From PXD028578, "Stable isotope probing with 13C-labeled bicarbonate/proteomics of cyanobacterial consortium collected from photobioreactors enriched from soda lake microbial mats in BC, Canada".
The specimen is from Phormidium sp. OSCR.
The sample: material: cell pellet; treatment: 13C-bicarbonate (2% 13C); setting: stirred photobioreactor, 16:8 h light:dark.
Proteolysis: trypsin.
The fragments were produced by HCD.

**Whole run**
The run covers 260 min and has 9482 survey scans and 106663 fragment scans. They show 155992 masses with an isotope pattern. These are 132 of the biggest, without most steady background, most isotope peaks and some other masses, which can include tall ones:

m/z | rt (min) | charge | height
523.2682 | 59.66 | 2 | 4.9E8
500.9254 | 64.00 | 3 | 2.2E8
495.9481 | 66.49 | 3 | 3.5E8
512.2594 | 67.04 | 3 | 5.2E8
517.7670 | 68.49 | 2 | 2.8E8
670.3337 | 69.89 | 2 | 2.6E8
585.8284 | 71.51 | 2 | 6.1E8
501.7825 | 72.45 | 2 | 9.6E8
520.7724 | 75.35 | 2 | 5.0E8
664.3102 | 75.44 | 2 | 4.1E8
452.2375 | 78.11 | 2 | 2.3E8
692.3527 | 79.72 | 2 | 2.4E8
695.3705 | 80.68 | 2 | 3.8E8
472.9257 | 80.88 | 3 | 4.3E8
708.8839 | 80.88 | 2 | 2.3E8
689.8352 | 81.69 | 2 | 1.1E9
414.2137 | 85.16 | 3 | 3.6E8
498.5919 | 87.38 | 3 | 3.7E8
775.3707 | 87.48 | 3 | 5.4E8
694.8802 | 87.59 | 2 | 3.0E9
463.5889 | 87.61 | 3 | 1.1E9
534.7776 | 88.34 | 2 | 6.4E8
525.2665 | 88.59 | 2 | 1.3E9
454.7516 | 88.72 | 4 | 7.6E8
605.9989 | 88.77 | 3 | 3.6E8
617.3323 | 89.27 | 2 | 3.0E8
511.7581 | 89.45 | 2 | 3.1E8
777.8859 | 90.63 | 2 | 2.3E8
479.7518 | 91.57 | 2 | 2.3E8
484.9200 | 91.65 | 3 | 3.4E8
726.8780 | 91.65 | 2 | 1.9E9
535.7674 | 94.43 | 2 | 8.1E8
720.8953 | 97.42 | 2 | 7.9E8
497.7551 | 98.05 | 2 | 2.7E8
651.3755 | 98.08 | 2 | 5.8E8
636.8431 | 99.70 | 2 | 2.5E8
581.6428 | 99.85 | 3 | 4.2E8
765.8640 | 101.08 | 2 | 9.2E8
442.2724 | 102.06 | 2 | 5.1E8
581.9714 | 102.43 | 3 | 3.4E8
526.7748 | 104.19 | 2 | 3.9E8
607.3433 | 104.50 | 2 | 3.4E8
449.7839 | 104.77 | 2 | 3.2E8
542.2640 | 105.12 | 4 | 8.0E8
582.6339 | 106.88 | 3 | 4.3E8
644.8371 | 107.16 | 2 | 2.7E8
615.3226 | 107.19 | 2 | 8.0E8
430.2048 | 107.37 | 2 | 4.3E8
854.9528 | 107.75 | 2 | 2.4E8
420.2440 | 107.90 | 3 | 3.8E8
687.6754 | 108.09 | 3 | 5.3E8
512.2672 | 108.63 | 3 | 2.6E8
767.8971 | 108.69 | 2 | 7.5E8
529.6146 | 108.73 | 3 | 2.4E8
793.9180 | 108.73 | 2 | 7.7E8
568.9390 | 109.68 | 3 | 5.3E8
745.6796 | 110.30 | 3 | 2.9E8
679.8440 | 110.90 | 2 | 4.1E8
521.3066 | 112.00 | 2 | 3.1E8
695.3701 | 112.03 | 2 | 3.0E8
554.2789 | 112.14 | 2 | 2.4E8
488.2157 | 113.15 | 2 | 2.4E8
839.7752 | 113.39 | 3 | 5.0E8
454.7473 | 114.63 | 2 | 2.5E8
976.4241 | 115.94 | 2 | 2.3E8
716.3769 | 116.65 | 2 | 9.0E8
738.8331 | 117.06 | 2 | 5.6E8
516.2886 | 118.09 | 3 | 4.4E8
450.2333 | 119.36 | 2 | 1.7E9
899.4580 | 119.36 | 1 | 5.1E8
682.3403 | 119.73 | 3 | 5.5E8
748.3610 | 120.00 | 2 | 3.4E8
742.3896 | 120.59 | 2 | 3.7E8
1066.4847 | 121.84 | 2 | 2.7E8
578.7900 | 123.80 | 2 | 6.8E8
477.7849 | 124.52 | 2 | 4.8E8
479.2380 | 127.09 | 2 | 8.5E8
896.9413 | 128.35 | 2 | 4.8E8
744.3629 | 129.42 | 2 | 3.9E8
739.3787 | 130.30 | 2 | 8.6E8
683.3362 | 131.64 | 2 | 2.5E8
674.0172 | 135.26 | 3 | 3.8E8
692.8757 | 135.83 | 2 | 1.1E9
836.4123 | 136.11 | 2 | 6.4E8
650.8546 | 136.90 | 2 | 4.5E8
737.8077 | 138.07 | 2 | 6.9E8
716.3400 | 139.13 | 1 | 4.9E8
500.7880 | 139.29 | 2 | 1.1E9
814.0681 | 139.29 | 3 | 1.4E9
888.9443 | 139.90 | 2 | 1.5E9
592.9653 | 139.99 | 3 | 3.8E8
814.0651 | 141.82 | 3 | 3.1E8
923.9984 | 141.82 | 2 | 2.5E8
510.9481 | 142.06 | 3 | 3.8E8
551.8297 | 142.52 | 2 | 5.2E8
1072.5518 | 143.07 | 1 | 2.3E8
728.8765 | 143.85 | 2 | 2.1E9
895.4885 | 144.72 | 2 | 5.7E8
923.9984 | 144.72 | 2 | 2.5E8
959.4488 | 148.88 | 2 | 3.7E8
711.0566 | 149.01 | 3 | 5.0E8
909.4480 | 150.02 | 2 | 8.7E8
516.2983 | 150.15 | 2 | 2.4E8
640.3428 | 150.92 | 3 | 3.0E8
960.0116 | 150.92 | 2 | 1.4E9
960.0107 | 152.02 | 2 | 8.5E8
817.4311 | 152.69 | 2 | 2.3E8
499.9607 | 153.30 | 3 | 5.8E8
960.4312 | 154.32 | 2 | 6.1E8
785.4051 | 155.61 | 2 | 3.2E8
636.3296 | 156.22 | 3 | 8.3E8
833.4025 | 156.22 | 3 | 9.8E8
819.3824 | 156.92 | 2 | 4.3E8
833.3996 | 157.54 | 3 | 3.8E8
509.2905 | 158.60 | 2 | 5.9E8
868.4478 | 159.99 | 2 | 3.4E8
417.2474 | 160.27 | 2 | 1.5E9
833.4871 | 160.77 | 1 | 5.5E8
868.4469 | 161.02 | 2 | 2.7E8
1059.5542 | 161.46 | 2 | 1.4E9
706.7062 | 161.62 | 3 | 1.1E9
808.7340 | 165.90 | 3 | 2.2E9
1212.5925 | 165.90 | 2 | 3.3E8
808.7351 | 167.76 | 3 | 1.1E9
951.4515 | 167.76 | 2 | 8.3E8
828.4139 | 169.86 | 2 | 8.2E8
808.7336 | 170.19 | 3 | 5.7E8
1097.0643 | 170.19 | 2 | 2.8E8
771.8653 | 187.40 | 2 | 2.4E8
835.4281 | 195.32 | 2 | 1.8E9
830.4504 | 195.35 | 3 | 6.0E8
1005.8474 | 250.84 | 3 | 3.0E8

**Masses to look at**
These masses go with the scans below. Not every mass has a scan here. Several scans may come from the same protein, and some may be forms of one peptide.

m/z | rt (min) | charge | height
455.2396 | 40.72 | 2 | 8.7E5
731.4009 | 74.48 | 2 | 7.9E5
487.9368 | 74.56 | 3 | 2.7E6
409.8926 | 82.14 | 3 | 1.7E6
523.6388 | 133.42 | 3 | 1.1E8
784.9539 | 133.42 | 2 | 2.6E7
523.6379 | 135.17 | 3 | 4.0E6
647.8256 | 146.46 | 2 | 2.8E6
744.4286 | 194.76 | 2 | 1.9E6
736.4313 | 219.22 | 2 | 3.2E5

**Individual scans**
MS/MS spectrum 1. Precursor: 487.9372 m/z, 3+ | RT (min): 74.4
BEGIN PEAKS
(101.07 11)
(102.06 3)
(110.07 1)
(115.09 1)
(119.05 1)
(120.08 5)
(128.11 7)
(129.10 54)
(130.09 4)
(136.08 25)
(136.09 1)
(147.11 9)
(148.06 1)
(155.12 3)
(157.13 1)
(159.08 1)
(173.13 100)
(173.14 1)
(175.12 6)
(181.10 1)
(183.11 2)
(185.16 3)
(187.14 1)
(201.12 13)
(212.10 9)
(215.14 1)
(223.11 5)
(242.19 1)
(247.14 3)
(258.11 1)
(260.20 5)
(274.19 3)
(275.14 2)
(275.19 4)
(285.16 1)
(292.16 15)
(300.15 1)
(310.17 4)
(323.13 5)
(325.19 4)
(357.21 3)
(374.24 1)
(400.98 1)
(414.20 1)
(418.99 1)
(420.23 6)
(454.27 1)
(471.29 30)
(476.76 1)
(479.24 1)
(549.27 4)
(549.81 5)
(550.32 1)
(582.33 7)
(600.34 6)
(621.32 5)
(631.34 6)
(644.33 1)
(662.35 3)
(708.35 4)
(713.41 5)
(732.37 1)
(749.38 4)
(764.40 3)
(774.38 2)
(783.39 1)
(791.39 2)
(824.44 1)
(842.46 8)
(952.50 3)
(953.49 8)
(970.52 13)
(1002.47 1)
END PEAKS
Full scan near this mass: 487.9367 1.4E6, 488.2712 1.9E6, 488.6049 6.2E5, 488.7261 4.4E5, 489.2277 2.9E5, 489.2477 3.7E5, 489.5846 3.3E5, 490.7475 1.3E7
Putative IDs:
1) TVYKQEIEPNLK | confident
Explained peaks:
y1: 147.11
y2: 260.20
y3: 374.24
y4: 471.29
y5: 600.34
y6: 713.41
y6^2: 357.21
y7: 842.46
y8: 970.52
y9^2: 549.81
y10^2: 631.34
b2: 201.12
b6: 749.38
y1-H2O: 129.10
y1-NH3: 130.09
y2-H2O: 242.19
y4-NH3: 454.27
y5-H2O: 582.33
y7-H2O: 824.44
y8-H2O: 952.50
y8-NH3: 953.49
y8-H2O^2: 476.76
b2-H2O: 183.11
a2: 173.13
internal PN: 212.10
internal QE: 258.11
internal YK: 292.16
internal PNL: 325.19
internal YKQ: 420.23
internal YKQE: 549.27
imm(Q): 101.07
imm(E): 102.06
imm(Y): 136.08

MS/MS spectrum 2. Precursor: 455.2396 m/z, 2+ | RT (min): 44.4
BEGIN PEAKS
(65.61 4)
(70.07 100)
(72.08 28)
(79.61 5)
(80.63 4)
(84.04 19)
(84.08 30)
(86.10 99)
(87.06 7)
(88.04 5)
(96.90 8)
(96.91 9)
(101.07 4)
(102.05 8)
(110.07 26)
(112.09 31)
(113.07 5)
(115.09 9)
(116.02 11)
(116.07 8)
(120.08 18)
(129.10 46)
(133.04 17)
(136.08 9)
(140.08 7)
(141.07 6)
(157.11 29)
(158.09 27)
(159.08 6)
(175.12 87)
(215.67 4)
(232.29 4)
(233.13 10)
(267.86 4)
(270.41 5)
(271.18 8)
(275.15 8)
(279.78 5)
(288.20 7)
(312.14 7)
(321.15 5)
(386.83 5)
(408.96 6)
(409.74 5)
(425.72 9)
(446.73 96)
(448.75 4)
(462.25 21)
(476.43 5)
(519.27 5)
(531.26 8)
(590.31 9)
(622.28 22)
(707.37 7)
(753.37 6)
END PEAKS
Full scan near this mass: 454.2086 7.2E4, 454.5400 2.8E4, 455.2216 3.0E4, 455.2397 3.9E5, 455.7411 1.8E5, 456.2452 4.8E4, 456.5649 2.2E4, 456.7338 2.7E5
Putative IDs:
1) RYAAC(cam)IR | likely
2) RYAAC(cam)LR | unlikely
The sequence fits with Ile and with Leu.
Explained peaks (top candidate):
y1: 175.12
y2: 288.20
y4: 519.27
y5: 590.31
y6: 753.37
b4: 462.25
b5: 622.28
y1-H2O: 157.11
y1-NH3: 158.09
y2-NH3: 271.18
precursor-NH3^2: 446.73
imm(L/I): 86.10
imm(R-NH3): 112.09
imm(C(cam)): 133.04
imm(Y): 136.08

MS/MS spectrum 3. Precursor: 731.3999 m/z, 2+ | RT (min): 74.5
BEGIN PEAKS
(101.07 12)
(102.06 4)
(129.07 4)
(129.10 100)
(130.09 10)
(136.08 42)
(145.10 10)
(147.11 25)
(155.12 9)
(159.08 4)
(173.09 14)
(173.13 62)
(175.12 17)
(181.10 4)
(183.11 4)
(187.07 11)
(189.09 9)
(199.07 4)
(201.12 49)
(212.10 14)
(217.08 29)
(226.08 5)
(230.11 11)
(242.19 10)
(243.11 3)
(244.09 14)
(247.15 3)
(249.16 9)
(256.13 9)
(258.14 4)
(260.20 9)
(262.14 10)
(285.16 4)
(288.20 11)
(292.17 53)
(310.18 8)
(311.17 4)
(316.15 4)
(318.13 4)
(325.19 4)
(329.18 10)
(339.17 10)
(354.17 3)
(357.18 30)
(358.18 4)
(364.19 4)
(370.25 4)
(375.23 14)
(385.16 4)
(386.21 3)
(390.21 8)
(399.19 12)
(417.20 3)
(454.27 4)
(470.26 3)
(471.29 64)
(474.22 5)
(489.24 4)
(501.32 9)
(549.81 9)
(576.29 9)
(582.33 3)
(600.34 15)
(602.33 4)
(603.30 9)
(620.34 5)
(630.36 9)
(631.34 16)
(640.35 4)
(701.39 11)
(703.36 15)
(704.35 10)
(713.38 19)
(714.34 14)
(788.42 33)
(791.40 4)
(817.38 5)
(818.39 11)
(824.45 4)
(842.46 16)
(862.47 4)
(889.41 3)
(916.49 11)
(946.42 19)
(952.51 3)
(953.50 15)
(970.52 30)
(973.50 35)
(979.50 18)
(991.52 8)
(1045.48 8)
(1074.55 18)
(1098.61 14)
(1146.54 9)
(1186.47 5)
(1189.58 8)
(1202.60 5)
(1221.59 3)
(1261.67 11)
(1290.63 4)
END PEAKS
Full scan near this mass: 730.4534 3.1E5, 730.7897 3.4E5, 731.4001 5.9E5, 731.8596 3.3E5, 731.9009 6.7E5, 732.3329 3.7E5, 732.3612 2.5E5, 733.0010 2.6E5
Same neutral mass as scan 1, at another charge and at about the same time. The peaks in common include that scan's y1, y2, y4, y5, y7, y8, y9^2 and y10^2.
Putative IDs:
1) TVYKQEIEPNLK | confident
Explained peaks:
y1: 147.11
y2: 260.20
y4: 471.29
y5: 600.34
y7: 842.46
y8: 970.52
y9: 1098.61
y9^2: 549.81
y10: 1261.67
y10^2: 631.34
b2: 201.12
b3: 364.19
b5: 620.34
b7: 862.47
b8: 991.52
b10: 1202.60
y1-H2O: 129.10
y1-NH3: 130.09
y2-H2O: 242.19
y4-NH3: 454.27
y5-H2O: 582.33
y7-H2O: 824.45
y8-H2O: 952.51
y8-NH3: 953.50
b2-H2O: 183.11
b5-H2O: 602.33
b8-H2O: 973.50
a2: 173.13
internal PNL: 325.19
internal KQE: 386.21
imm(Q): 101.07
imm(E): 102.06
imm(Y): 136.08

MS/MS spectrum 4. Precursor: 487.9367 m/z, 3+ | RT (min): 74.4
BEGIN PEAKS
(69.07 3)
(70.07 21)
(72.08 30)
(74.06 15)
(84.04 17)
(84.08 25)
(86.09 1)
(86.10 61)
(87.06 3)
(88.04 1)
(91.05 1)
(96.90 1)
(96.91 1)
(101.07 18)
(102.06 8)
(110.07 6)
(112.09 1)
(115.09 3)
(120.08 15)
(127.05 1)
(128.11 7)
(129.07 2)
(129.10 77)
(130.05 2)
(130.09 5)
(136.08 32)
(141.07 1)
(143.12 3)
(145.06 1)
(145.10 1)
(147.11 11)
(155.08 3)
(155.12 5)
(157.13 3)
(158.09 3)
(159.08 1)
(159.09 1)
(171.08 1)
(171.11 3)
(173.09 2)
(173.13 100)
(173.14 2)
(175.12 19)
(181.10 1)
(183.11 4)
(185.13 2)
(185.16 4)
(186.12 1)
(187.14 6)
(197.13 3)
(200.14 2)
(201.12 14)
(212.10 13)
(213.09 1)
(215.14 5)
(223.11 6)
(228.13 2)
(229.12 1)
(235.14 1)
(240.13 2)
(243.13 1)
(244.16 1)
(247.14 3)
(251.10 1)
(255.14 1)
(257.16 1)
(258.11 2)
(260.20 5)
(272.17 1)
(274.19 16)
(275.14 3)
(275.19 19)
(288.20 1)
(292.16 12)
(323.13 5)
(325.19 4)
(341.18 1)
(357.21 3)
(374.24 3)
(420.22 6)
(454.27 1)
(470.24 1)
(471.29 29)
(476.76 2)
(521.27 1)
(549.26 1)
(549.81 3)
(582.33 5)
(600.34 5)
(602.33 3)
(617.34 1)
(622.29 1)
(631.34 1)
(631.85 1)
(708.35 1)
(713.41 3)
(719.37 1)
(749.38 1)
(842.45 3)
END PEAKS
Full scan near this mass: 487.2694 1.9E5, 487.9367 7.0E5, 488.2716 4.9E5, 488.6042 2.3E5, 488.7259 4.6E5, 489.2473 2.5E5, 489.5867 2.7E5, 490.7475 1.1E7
The same precursor as scan 1 and at about the same time. Shared peaks include scan 1's y3, y4, y5, y6, y6^2, y7, y9^2 and y10^2.
Putative IDs:
1) TVYKQEIEPNLK | confident
Explained peaks:
y1: 147.11
y1^2: 74.06
y2: 260.20
y3: 374.24
y4: 471.29
y5: 600.34
y6: 713.41
y6^2: 357.21
y7: 842.45
y9^2: 549.81
y10^2: 631.34
b2: 201.12
b6: 749.38
y1-H2O: 129.10
y1-NH3: 130.09
y4-NH3: 454.27
y5-H2O: 582.33
y8-H2O^2: 476.76
b2-H2O: 183.11
b5-H2O: 602.33
a2: 173.13
internal NL-CO: 200.14
internal PN: 212.10
internal EI-CO: 215.14
internal NL: 228.13
internal EI: 243.13
internal KQ: 257.16
internal QE: 258.11
internal YK: 292.16
internal PNL: 325.19
internal YKQ: 420.22
internal YKQE: 549.26
imm(P): 70.07
imm(V): 72.08
imm(E-H2O): 84.04
imm(K-NH3): 84.08
imm(L/I): 86.10
imm(N): 87.06
imm(Q): 101.07
imm(E): 102.06
imm(Y): 136.08
y10^2 13C: 631.85

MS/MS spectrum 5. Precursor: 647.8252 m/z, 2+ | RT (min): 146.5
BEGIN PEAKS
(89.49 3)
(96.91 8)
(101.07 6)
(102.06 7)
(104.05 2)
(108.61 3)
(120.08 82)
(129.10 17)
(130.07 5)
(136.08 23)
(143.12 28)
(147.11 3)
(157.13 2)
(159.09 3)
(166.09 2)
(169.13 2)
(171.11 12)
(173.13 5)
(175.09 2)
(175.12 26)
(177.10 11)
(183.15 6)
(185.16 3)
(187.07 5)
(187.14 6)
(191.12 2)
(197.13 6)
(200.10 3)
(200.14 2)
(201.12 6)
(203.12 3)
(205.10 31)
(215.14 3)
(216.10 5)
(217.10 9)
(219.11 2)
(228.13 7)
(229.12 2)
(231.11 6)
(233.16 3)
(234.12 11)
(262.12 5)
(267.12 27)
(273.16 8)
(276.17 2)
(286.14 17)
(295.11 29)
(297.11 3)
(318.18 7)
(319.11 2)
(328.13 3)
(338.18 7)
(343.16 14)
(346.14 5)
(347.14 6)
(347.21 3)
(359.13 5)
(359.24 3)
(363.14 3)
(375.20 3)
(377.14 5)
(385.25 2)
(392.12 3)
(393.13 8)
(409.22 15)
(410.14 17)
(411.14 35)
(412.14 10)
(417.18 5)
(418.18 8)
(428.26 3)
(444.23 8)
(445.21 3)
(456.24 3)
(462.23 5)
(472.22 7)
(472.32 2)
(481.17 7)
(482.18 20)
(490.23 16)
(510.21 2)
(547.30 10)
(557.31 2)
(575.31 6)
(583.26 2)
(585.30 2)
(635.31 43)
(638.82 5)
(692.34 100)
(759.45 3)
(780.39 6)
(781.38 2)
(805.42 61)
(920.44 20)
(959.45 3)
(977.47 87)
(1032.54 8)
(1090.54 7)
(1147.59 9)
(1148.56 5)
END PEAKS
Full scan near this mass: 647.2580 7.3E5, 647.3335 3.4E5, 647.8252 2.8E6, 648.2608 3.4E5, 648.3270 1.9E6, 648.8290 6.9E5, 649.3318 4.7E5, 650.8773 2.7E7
Putative IDs:
1) FGIGDLGPEAYR | confident
From: 4-alpha-glucanotransferase (NIES30_16230, A0A1U7J368, Phormidium tenue)
Explained peaks:
y1: 175.12
y2: 338.18
y3: 409.22
y5: 635.31
y6: 692.34
y7: 805.42
y8: 920.44
y9: 977.47
b2: 205.10
b3: 318.18
b4: 375.20
b5: 490.23
y9-H2O: 959.45
b5-H2O: 472.22
b6-H2O: 585.30
a2: 177.10
a4: 347.21
a5: 462.23
precursor-H2O^2: 638.82
internal GI-CO: 143.12
internal GI: 171.11
internal DL-CO: 201.12
internal GIG: 228.13
internal DL: 229.12
internal IGD: 286.14
internal GIGD: 343.16
imm(E): 102.06
imm(F): 120.08
imm(Y): 136.08

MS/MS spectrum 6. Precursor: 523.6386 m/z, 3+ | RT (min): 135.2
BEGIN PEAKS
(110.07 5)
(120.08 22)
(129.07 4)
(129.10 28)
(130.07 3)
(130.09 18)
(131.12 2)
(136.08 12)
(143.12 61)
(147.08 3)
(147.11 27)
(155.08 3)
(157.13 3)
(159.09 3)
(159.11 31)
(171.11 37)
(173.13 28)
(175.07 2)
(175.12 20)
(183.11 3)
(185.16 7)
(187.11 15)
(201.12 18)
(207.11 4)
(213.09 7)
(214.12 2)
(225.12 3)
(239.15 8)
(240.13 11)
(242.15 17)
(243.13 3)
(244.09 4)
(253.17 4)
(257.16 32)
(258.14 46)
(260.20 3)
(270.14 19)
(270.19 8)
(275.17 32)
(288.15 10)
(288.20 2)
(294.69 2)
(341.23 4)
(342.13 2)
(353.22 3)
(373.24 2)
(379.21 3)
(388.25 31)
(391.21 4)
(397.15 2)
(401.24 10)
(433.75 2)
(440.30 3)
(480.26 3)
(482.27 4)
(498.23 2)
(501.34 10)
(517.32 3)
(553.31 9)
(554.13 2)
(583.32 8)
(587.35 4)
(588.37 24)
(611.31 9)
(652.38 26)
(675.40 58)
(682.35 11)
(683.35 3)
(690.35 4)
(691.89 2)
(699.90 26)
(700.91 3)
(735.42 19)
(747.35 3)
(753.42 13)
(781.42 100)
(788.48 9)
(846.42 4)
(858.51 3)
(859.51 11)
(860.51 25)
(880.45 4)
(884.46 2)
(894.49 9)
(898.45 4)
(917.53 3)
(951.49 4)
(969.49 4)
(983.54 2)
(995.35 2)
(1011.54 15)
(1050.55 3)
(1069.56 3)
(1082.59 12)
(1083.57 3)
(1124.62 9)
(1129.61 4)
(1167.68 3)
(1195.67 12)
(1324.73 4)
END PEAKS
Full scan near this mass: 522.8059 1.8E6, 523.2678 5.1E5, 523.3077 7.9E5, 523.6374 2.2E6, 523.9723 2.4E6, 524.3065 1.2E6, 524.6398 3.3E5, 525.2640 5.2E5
Putative IDs:
1) VAIRPDEISSIIQK | confident
Explained peaks:
y1: 147.11
y2: 275.17
y3: 388.25
y4: 501.34
y5: 588.37
y5^2: 294.69
y6: 675.40
y7: 788.48
y8: 917.53
y10: 1129.61
y12^2: 699.90
y13^2: 735.42
b2: 171.11
b4: 440.30
b6: 652.38
b7: 781.42
b7^2: 391.21
b8: 894.49
y1-H2O: 129.10
y1-NH3: 130.09
y2-H2O: 257.16
y2-NH3: 258.14
b9-H2O^2: 482.27
b10-H2O: 1050.55
a2: 143.12
a7: 753.42
internal SS-CO: 147.08
internal IS-CO: 173.13
internal SS: 175.07
internal IS-H2O: 183.11
internal IS: 201.12
internal PD: 213.09
internal EI-H2O: 225.12
internal IQ: 242.15
internal EI: 243.13
internal ISS-H2O: 270.14
internal IR: 270.19
internal ISS: 288.15
internal AIR: 341.23
internal PDE: 342.13
internal ISSI: 401.24

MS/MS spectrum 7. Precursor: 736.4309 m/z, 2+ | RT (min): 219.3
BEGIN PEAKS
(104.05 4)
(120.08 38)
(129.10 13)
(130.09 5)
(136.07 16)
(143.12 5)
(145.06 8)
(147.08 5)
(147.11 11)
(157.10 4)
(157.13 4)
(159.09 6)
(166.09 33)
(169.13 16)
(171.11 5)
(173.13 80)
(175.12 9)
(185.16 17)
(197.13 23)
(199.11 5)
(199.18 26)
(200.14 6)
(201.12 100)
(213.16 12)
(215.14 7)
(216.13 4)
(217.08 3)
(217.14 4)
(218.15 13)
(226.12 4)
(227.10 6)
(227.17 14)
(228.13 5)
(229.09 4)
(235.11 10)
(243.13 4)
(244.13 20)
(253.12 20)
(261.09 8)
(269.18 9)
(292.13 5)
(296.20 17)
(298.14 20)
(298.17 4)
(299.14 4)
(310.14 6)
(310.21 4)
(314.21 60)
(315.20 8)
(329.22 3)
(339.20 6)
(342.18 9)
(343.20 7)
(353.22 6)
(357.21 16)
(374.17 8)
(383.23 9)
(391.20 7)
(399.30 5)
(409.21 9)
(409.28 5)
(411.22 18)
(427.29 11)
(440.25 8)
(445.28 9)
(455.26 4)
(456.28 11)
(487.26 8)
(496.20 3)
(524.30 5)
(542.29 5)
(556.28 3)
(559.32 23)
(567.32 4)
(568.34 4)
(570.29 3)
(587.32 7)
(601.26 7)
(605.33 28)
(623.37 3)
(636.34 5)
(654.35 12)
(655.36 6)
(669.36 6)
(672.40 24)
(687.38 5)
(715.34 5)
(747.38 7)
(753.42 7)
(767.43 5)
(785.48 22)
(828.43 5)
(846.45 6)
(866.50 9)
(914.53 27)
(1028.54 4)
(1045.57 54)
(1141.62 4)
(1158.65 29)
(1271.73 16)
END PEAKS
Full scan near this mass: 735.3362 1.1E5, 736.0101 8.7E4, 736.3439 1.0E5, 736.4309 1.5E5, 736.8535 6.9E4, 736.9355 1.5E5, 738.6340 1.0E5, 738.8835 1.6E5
Putative IDs:
1) TVIIMELINNIAK | confident
Explained peaks:
y1: 147.11
y2: 218.15
y4: 445.28
y5: 559.32
y6: 672.40
y7: 785.48
y8: 914.53
y9: 1045.57
y10: 1158.65
y11: 1271.73
b2: 201.12
b3: 314.21
b4: 427.29
b6: 687.38
b10: 1141.62
y1-H2O: 129.10
y1-NH3: 130.09
y2-H2O: 200.14
y5-NH3: 542.29
y9-NH3: 1028.54
b3-H2O: 296.20
b4-H2O: 409.28
b6-H2O: 669.36
a2: 173.13
a4: 399.30
internal VI-CO: 185.16
internal II-CO: 199.18
internal VI: 213.16
internal EL-CO: 215.14
internal II: 227.17
internal IN: 228.13
internal NN: 229.09
internal EL: 243.13
internal ME: 261.09
internal INN: 342.18
internal IME: 374.17
internal LINN: 455.26
internal IIME: 487.26
imm(M): 104.05

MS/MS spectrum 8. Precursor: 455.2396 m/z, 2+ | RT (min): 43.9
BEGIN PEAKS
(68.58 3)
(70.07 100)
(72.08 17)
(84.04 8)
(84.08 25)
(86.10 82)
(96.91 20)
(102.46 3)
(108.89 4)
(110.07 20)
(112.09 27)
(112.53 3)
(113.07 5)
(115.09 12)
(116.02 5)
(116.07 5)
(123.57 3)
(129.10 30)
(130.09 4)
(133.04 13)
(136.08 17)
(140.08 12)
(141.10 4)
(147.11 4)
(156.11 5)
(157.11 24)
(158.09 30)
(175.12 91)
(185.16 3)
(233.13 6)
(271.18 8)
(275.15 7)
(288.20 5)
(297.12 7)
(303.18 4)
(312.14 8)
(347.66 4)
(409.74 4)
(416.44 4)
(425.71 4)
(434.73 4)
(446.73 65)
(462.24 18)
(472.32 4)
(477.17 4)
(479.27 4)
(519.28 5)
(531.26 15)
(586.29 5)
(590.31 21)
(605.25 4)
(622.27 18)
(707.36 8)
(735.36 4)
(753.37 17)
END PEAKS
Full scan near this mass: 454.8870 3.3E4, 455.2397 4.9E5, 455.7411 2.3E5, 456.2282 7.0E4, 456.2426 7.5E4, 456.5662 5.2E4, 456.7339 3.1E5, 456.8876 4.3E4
Putative IDs:
1) RYAAC(cam)IR | likely
2) RYAAC(cam)LR | unlikely
The sequence fits with Ile and with Leu.
Explained peaks (top candidate):
y1: 175.12
y2: 288.20
y4: 519.28
y5: 590.31
y6: 753.37
b4: 462.24
b5: 622.27
b6: 735.36
y1-H2O: 157.11
y1-NH3: 158.09
y2-NH3: 271.18
b5-NH3: 605.25
a6: 707.36
precursor-NH3^2: 446.73
imm(L/I): 86.10
imm(R-NH3): 112.09
imm(C(cam)): 133.04
imm(Y): 136.08

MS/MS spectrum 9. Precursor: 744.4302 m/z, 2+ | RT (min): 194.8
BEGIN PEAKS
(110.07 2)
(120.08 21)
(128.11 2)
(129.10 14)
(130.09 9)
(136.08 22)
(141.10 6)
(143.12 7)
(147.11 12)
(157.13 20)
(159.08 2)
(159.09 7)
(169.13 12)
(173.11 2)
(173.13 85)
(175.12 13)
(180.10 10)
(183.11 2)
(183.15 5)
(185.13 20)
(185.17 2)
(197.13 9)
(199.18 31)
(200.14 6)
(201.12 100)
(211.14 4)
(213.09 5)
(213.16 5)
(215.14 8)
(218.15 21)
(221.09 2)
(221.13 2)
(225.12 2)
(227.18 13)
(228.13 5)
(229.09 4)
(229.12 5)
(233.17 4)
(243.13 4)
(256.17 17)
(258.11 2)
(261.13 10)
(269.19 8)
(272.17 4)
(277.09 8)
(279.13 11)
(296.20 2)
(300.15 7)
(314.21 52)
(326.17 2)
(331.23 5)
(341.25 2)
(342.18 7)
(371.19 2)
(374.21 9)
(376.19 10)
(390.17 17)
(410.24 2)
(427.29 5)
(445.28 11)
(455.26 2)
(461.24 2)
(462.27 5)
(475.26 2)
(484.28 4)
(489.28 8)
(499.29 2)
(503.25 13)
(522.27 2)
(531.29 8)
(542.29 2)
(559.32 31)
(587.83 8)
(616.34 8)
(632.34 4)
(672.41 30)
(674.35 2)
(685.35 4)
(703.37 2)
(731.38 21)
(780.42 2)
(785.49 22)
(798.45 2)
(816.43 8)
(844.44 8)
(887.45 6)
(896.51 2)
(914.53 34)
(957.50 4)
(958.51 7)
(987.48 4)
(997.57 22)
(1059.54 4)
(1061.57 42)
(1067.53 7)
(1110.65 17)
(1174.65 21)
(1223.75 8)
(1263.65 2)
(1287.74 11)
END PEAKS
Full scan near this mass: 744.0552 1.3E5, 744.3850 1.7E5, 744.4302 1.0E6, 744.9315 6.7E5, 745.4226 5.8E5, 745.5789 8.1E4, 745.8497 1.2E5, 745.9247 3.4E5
Relative to scan 7, this peptide measures about 16.00 Da heavier. Shared peaks include scan 7's b4, y1, y2, y4, y5, y6, y7 and y8. Moved by the same mass: that scan's b6 to 703.37, y9 to 1061.57, y10 to 1174.65, y11 to 1287.74.
Putative IDs:
1) TVIIM(ox)ELINNIAK | confident
Explained peaks:
y1: 147.11
y2: 218.15
y3: 331.23
y4: 445.28
y5: 559.32
y6: 672.41
y7: 785.49
y8: 914.53
y9: 1061.57
y9^2: 531.29
y10: 1174.65
y10^2: 587.83
y11: 1287.74
b2: 201.12
b3: 314.21
b4: 427.29
b6: 703.37
y1-H2O: 129.10
y1-NH3: 130.09
y2-H2O: 200.14
y5-NH3: 542.29
y8-H2O: 896.51
y9-CH4SO: 997.57
y9-CH4SO^2: 499.29
y10-CH4SO: 1110.65
b2-H2O: 183.11
b3-H2O: 296.20
b6-H2O: 685.35
b7-H2O: 798.45
a2: 173.13
internal IA-CO: 157.13
internal IA: 185.13
internal VI-CO: 185.17
internal II-CO: 199.18
internal VI: 213.16
internal EL-CO: 215.14
internal EL-H2O: 225.12
internal II: 227.18
internal IN: 228.13
internal NN: 229.09
internal EL: 243.13
internal IM(ox): 261.13
internal M(ox)E: 277.09
internal INN: 342.18
internal IIM(ox): 374.21
internal IM(ox)E: 390.17
internal LINN: 455.26
internal IIM(ox)E: 503.25

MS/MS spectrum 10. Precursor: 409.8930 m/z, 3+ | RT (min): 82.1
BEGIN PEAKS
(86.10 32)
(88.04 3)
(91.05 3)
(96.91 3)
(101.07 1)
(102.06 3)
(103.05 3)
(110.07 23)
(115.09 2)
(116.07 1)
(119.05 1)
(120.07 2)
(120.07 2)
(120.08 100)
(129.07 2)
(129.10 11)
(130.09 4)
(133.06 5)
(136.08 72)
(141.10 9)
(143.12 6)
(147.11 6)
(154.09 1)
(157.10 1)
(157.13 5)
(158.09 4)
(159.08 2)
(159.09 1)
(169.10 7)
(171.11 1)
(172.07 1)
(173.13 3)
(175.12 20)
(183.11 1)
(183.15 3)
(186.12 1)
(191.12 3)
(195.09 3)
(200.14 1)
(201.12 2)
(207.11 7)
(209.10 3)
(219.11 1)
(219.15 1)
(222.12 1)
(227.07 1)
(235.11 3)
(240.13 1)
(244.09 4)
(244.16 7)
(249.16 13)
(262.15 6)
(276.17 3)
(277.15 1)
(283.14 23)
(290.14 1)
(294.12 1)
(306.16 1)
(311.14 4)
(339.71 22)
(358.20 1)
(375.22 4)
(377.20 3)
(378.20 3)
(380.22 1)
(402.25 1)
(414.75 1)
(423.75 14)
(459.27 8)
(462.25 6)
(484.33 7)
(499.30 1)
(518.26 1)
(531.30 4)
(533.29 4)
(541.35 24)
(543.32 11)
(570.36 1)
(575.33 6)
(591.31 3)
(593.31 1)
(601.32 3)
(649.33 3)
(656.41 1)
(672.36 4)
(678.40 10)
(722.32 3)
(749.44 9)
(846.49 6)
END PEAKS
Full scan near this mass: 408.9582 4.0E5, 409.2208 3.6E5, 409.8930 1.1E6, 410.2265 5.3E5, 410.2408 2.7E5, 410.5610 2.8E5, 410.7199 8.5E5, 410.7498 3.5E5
Putative IDs:
1) FYAPAHGPIVR | confident
Explained peaks:
y1: 175.12
y4: 484.33
y5: 541.35
y6: 678.40
y6^2: 339.71
y7: 749.44
y7^2: 375.22
y8: 846.49
y8^2: 423.75
y9^2: 459.27
b2: 311.14
y1-NH3: 158.09
a2: 283.14
internal AP-CO: 141.10
internal AP: 169.10
internal HG: 195.09
internal YA-CO: 207.11
internal AH: 209.10
internal YA: 235.11
internal APA: 240.13
internal PAH: 306.16
imm(L/I): 86.10
imm(H): 110.07
imm(F): 120.08
imm(Y): 136.08

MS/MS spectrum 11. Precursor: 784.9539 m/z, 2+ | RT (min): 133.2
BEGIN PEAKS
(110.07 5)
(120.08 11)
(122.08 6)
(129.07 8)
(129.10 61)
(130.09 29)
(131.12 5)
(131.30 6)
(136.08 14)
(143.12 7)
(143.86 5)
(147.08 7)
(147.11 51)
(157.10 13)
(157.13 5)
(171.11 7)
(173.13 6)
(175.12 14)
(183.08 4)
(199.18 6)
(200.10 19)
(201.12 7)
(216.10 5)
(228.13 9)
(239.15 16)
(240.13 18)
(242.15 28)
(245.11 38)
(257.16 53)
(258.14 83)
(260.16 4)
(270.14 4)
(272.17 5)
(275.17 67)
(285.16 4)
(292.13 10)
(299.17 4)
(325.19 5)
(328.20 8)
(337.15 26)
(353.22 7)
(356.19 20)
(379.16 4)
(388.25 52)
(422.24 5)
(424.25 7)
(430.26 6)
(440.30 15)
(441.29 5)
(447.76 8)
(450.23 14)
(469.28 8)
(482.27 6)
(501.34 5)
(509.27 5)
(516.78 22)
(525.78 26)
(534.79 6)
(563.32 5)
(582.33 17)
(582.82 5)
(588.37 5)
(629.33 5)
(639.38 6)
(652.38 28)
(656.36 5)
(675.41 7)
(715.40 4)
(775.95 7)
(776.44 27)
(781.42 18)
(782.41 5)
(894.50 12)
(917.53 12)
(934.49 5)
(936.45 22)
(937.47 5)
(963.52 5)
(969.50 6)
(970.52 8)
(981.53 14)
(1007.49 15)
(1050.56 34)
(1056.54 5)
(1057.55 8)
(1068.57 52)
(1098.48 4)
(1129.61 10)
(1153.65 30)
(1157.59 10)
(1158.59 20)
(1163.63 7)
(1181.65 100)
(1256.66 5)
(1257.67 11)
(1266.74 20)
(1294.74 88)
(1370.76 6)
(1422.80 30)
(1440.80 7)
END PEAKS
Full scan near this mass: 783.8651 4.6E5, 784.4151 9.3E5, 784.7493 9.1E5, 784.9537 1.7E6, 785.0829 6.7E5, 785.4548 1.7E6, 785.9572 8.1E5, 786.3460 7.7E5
The same neutral mass as scan 6, in a different charge state, but 2 min earlier. Shared peaks include that scan's y1, y2, y3, y4, y5, y6, y8 and y10.
Putative IDs:
1) VAIRPDEISSIIQK | confident
Explained peaks:
y1: 147.11
y2: 275.17
y3: 388.25
y4: 501.34
y5: 588.37
y6: 675.41
y8: 917.53
y9^2: 516.78
y10: 1129.61
b2: 171.11
b4: 440.30
b6: 652.38
b7: 781.42
b8: 894.50
b8^2: 447.76
b9: 981.53
b10: 1068.57
b10^2: 534.79
b11: 1181.65
b12: 1294.74
b13: 1422.80
y1-H2O: 129.10
y1-NH3: 130.09
y2-H2O: 257.16
y2-NH3: 258.14
b9-H2O: 963.52
b9-H2O^2: 482.27
b10-H2O: 1050.56
b10-H2O^2: 525.78
b11-H2O: 1163.63
b11-H2O^2: 582.33
b11-NH3^2: 582.82
a2: 143.12
a11: 1153.65
a12: 1266.74
precursor-H2O^2: 775.95
precursor-NH3^2: 776.44
internal IS-CO: 173.13
internal IS: 201.12
internal IQ: 242.15

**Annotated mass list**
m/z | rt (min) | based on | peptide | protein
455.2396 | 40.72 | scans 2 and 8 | RYAAC(cam)IR (I or L uncertain) | -
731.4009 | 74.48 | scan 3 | TVYKQEIEPNLK | -
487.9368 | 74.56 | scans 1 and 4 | TVYKQEIEPNLK | -
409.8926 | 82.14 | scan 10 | FYAPAHGPIVR | -
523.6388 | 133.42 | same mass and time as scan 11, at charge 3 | VAIRPDEISSIIQK | -
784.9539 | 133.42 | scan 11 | VAIRPDEISSIIQK | -
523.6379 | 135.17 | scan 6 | VAIRPDEISSIIQK | -
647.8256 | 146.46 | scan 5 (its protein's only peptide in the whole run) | FGIGDLGPEAYR | 4-alpha-glucanotransferase (A0A1U7J368) (rests on one peptide)
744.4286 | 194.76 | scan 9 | TVIIM(ox)ELINNIAK | -
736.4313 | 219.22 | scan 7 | TVIIMELINNIAK | -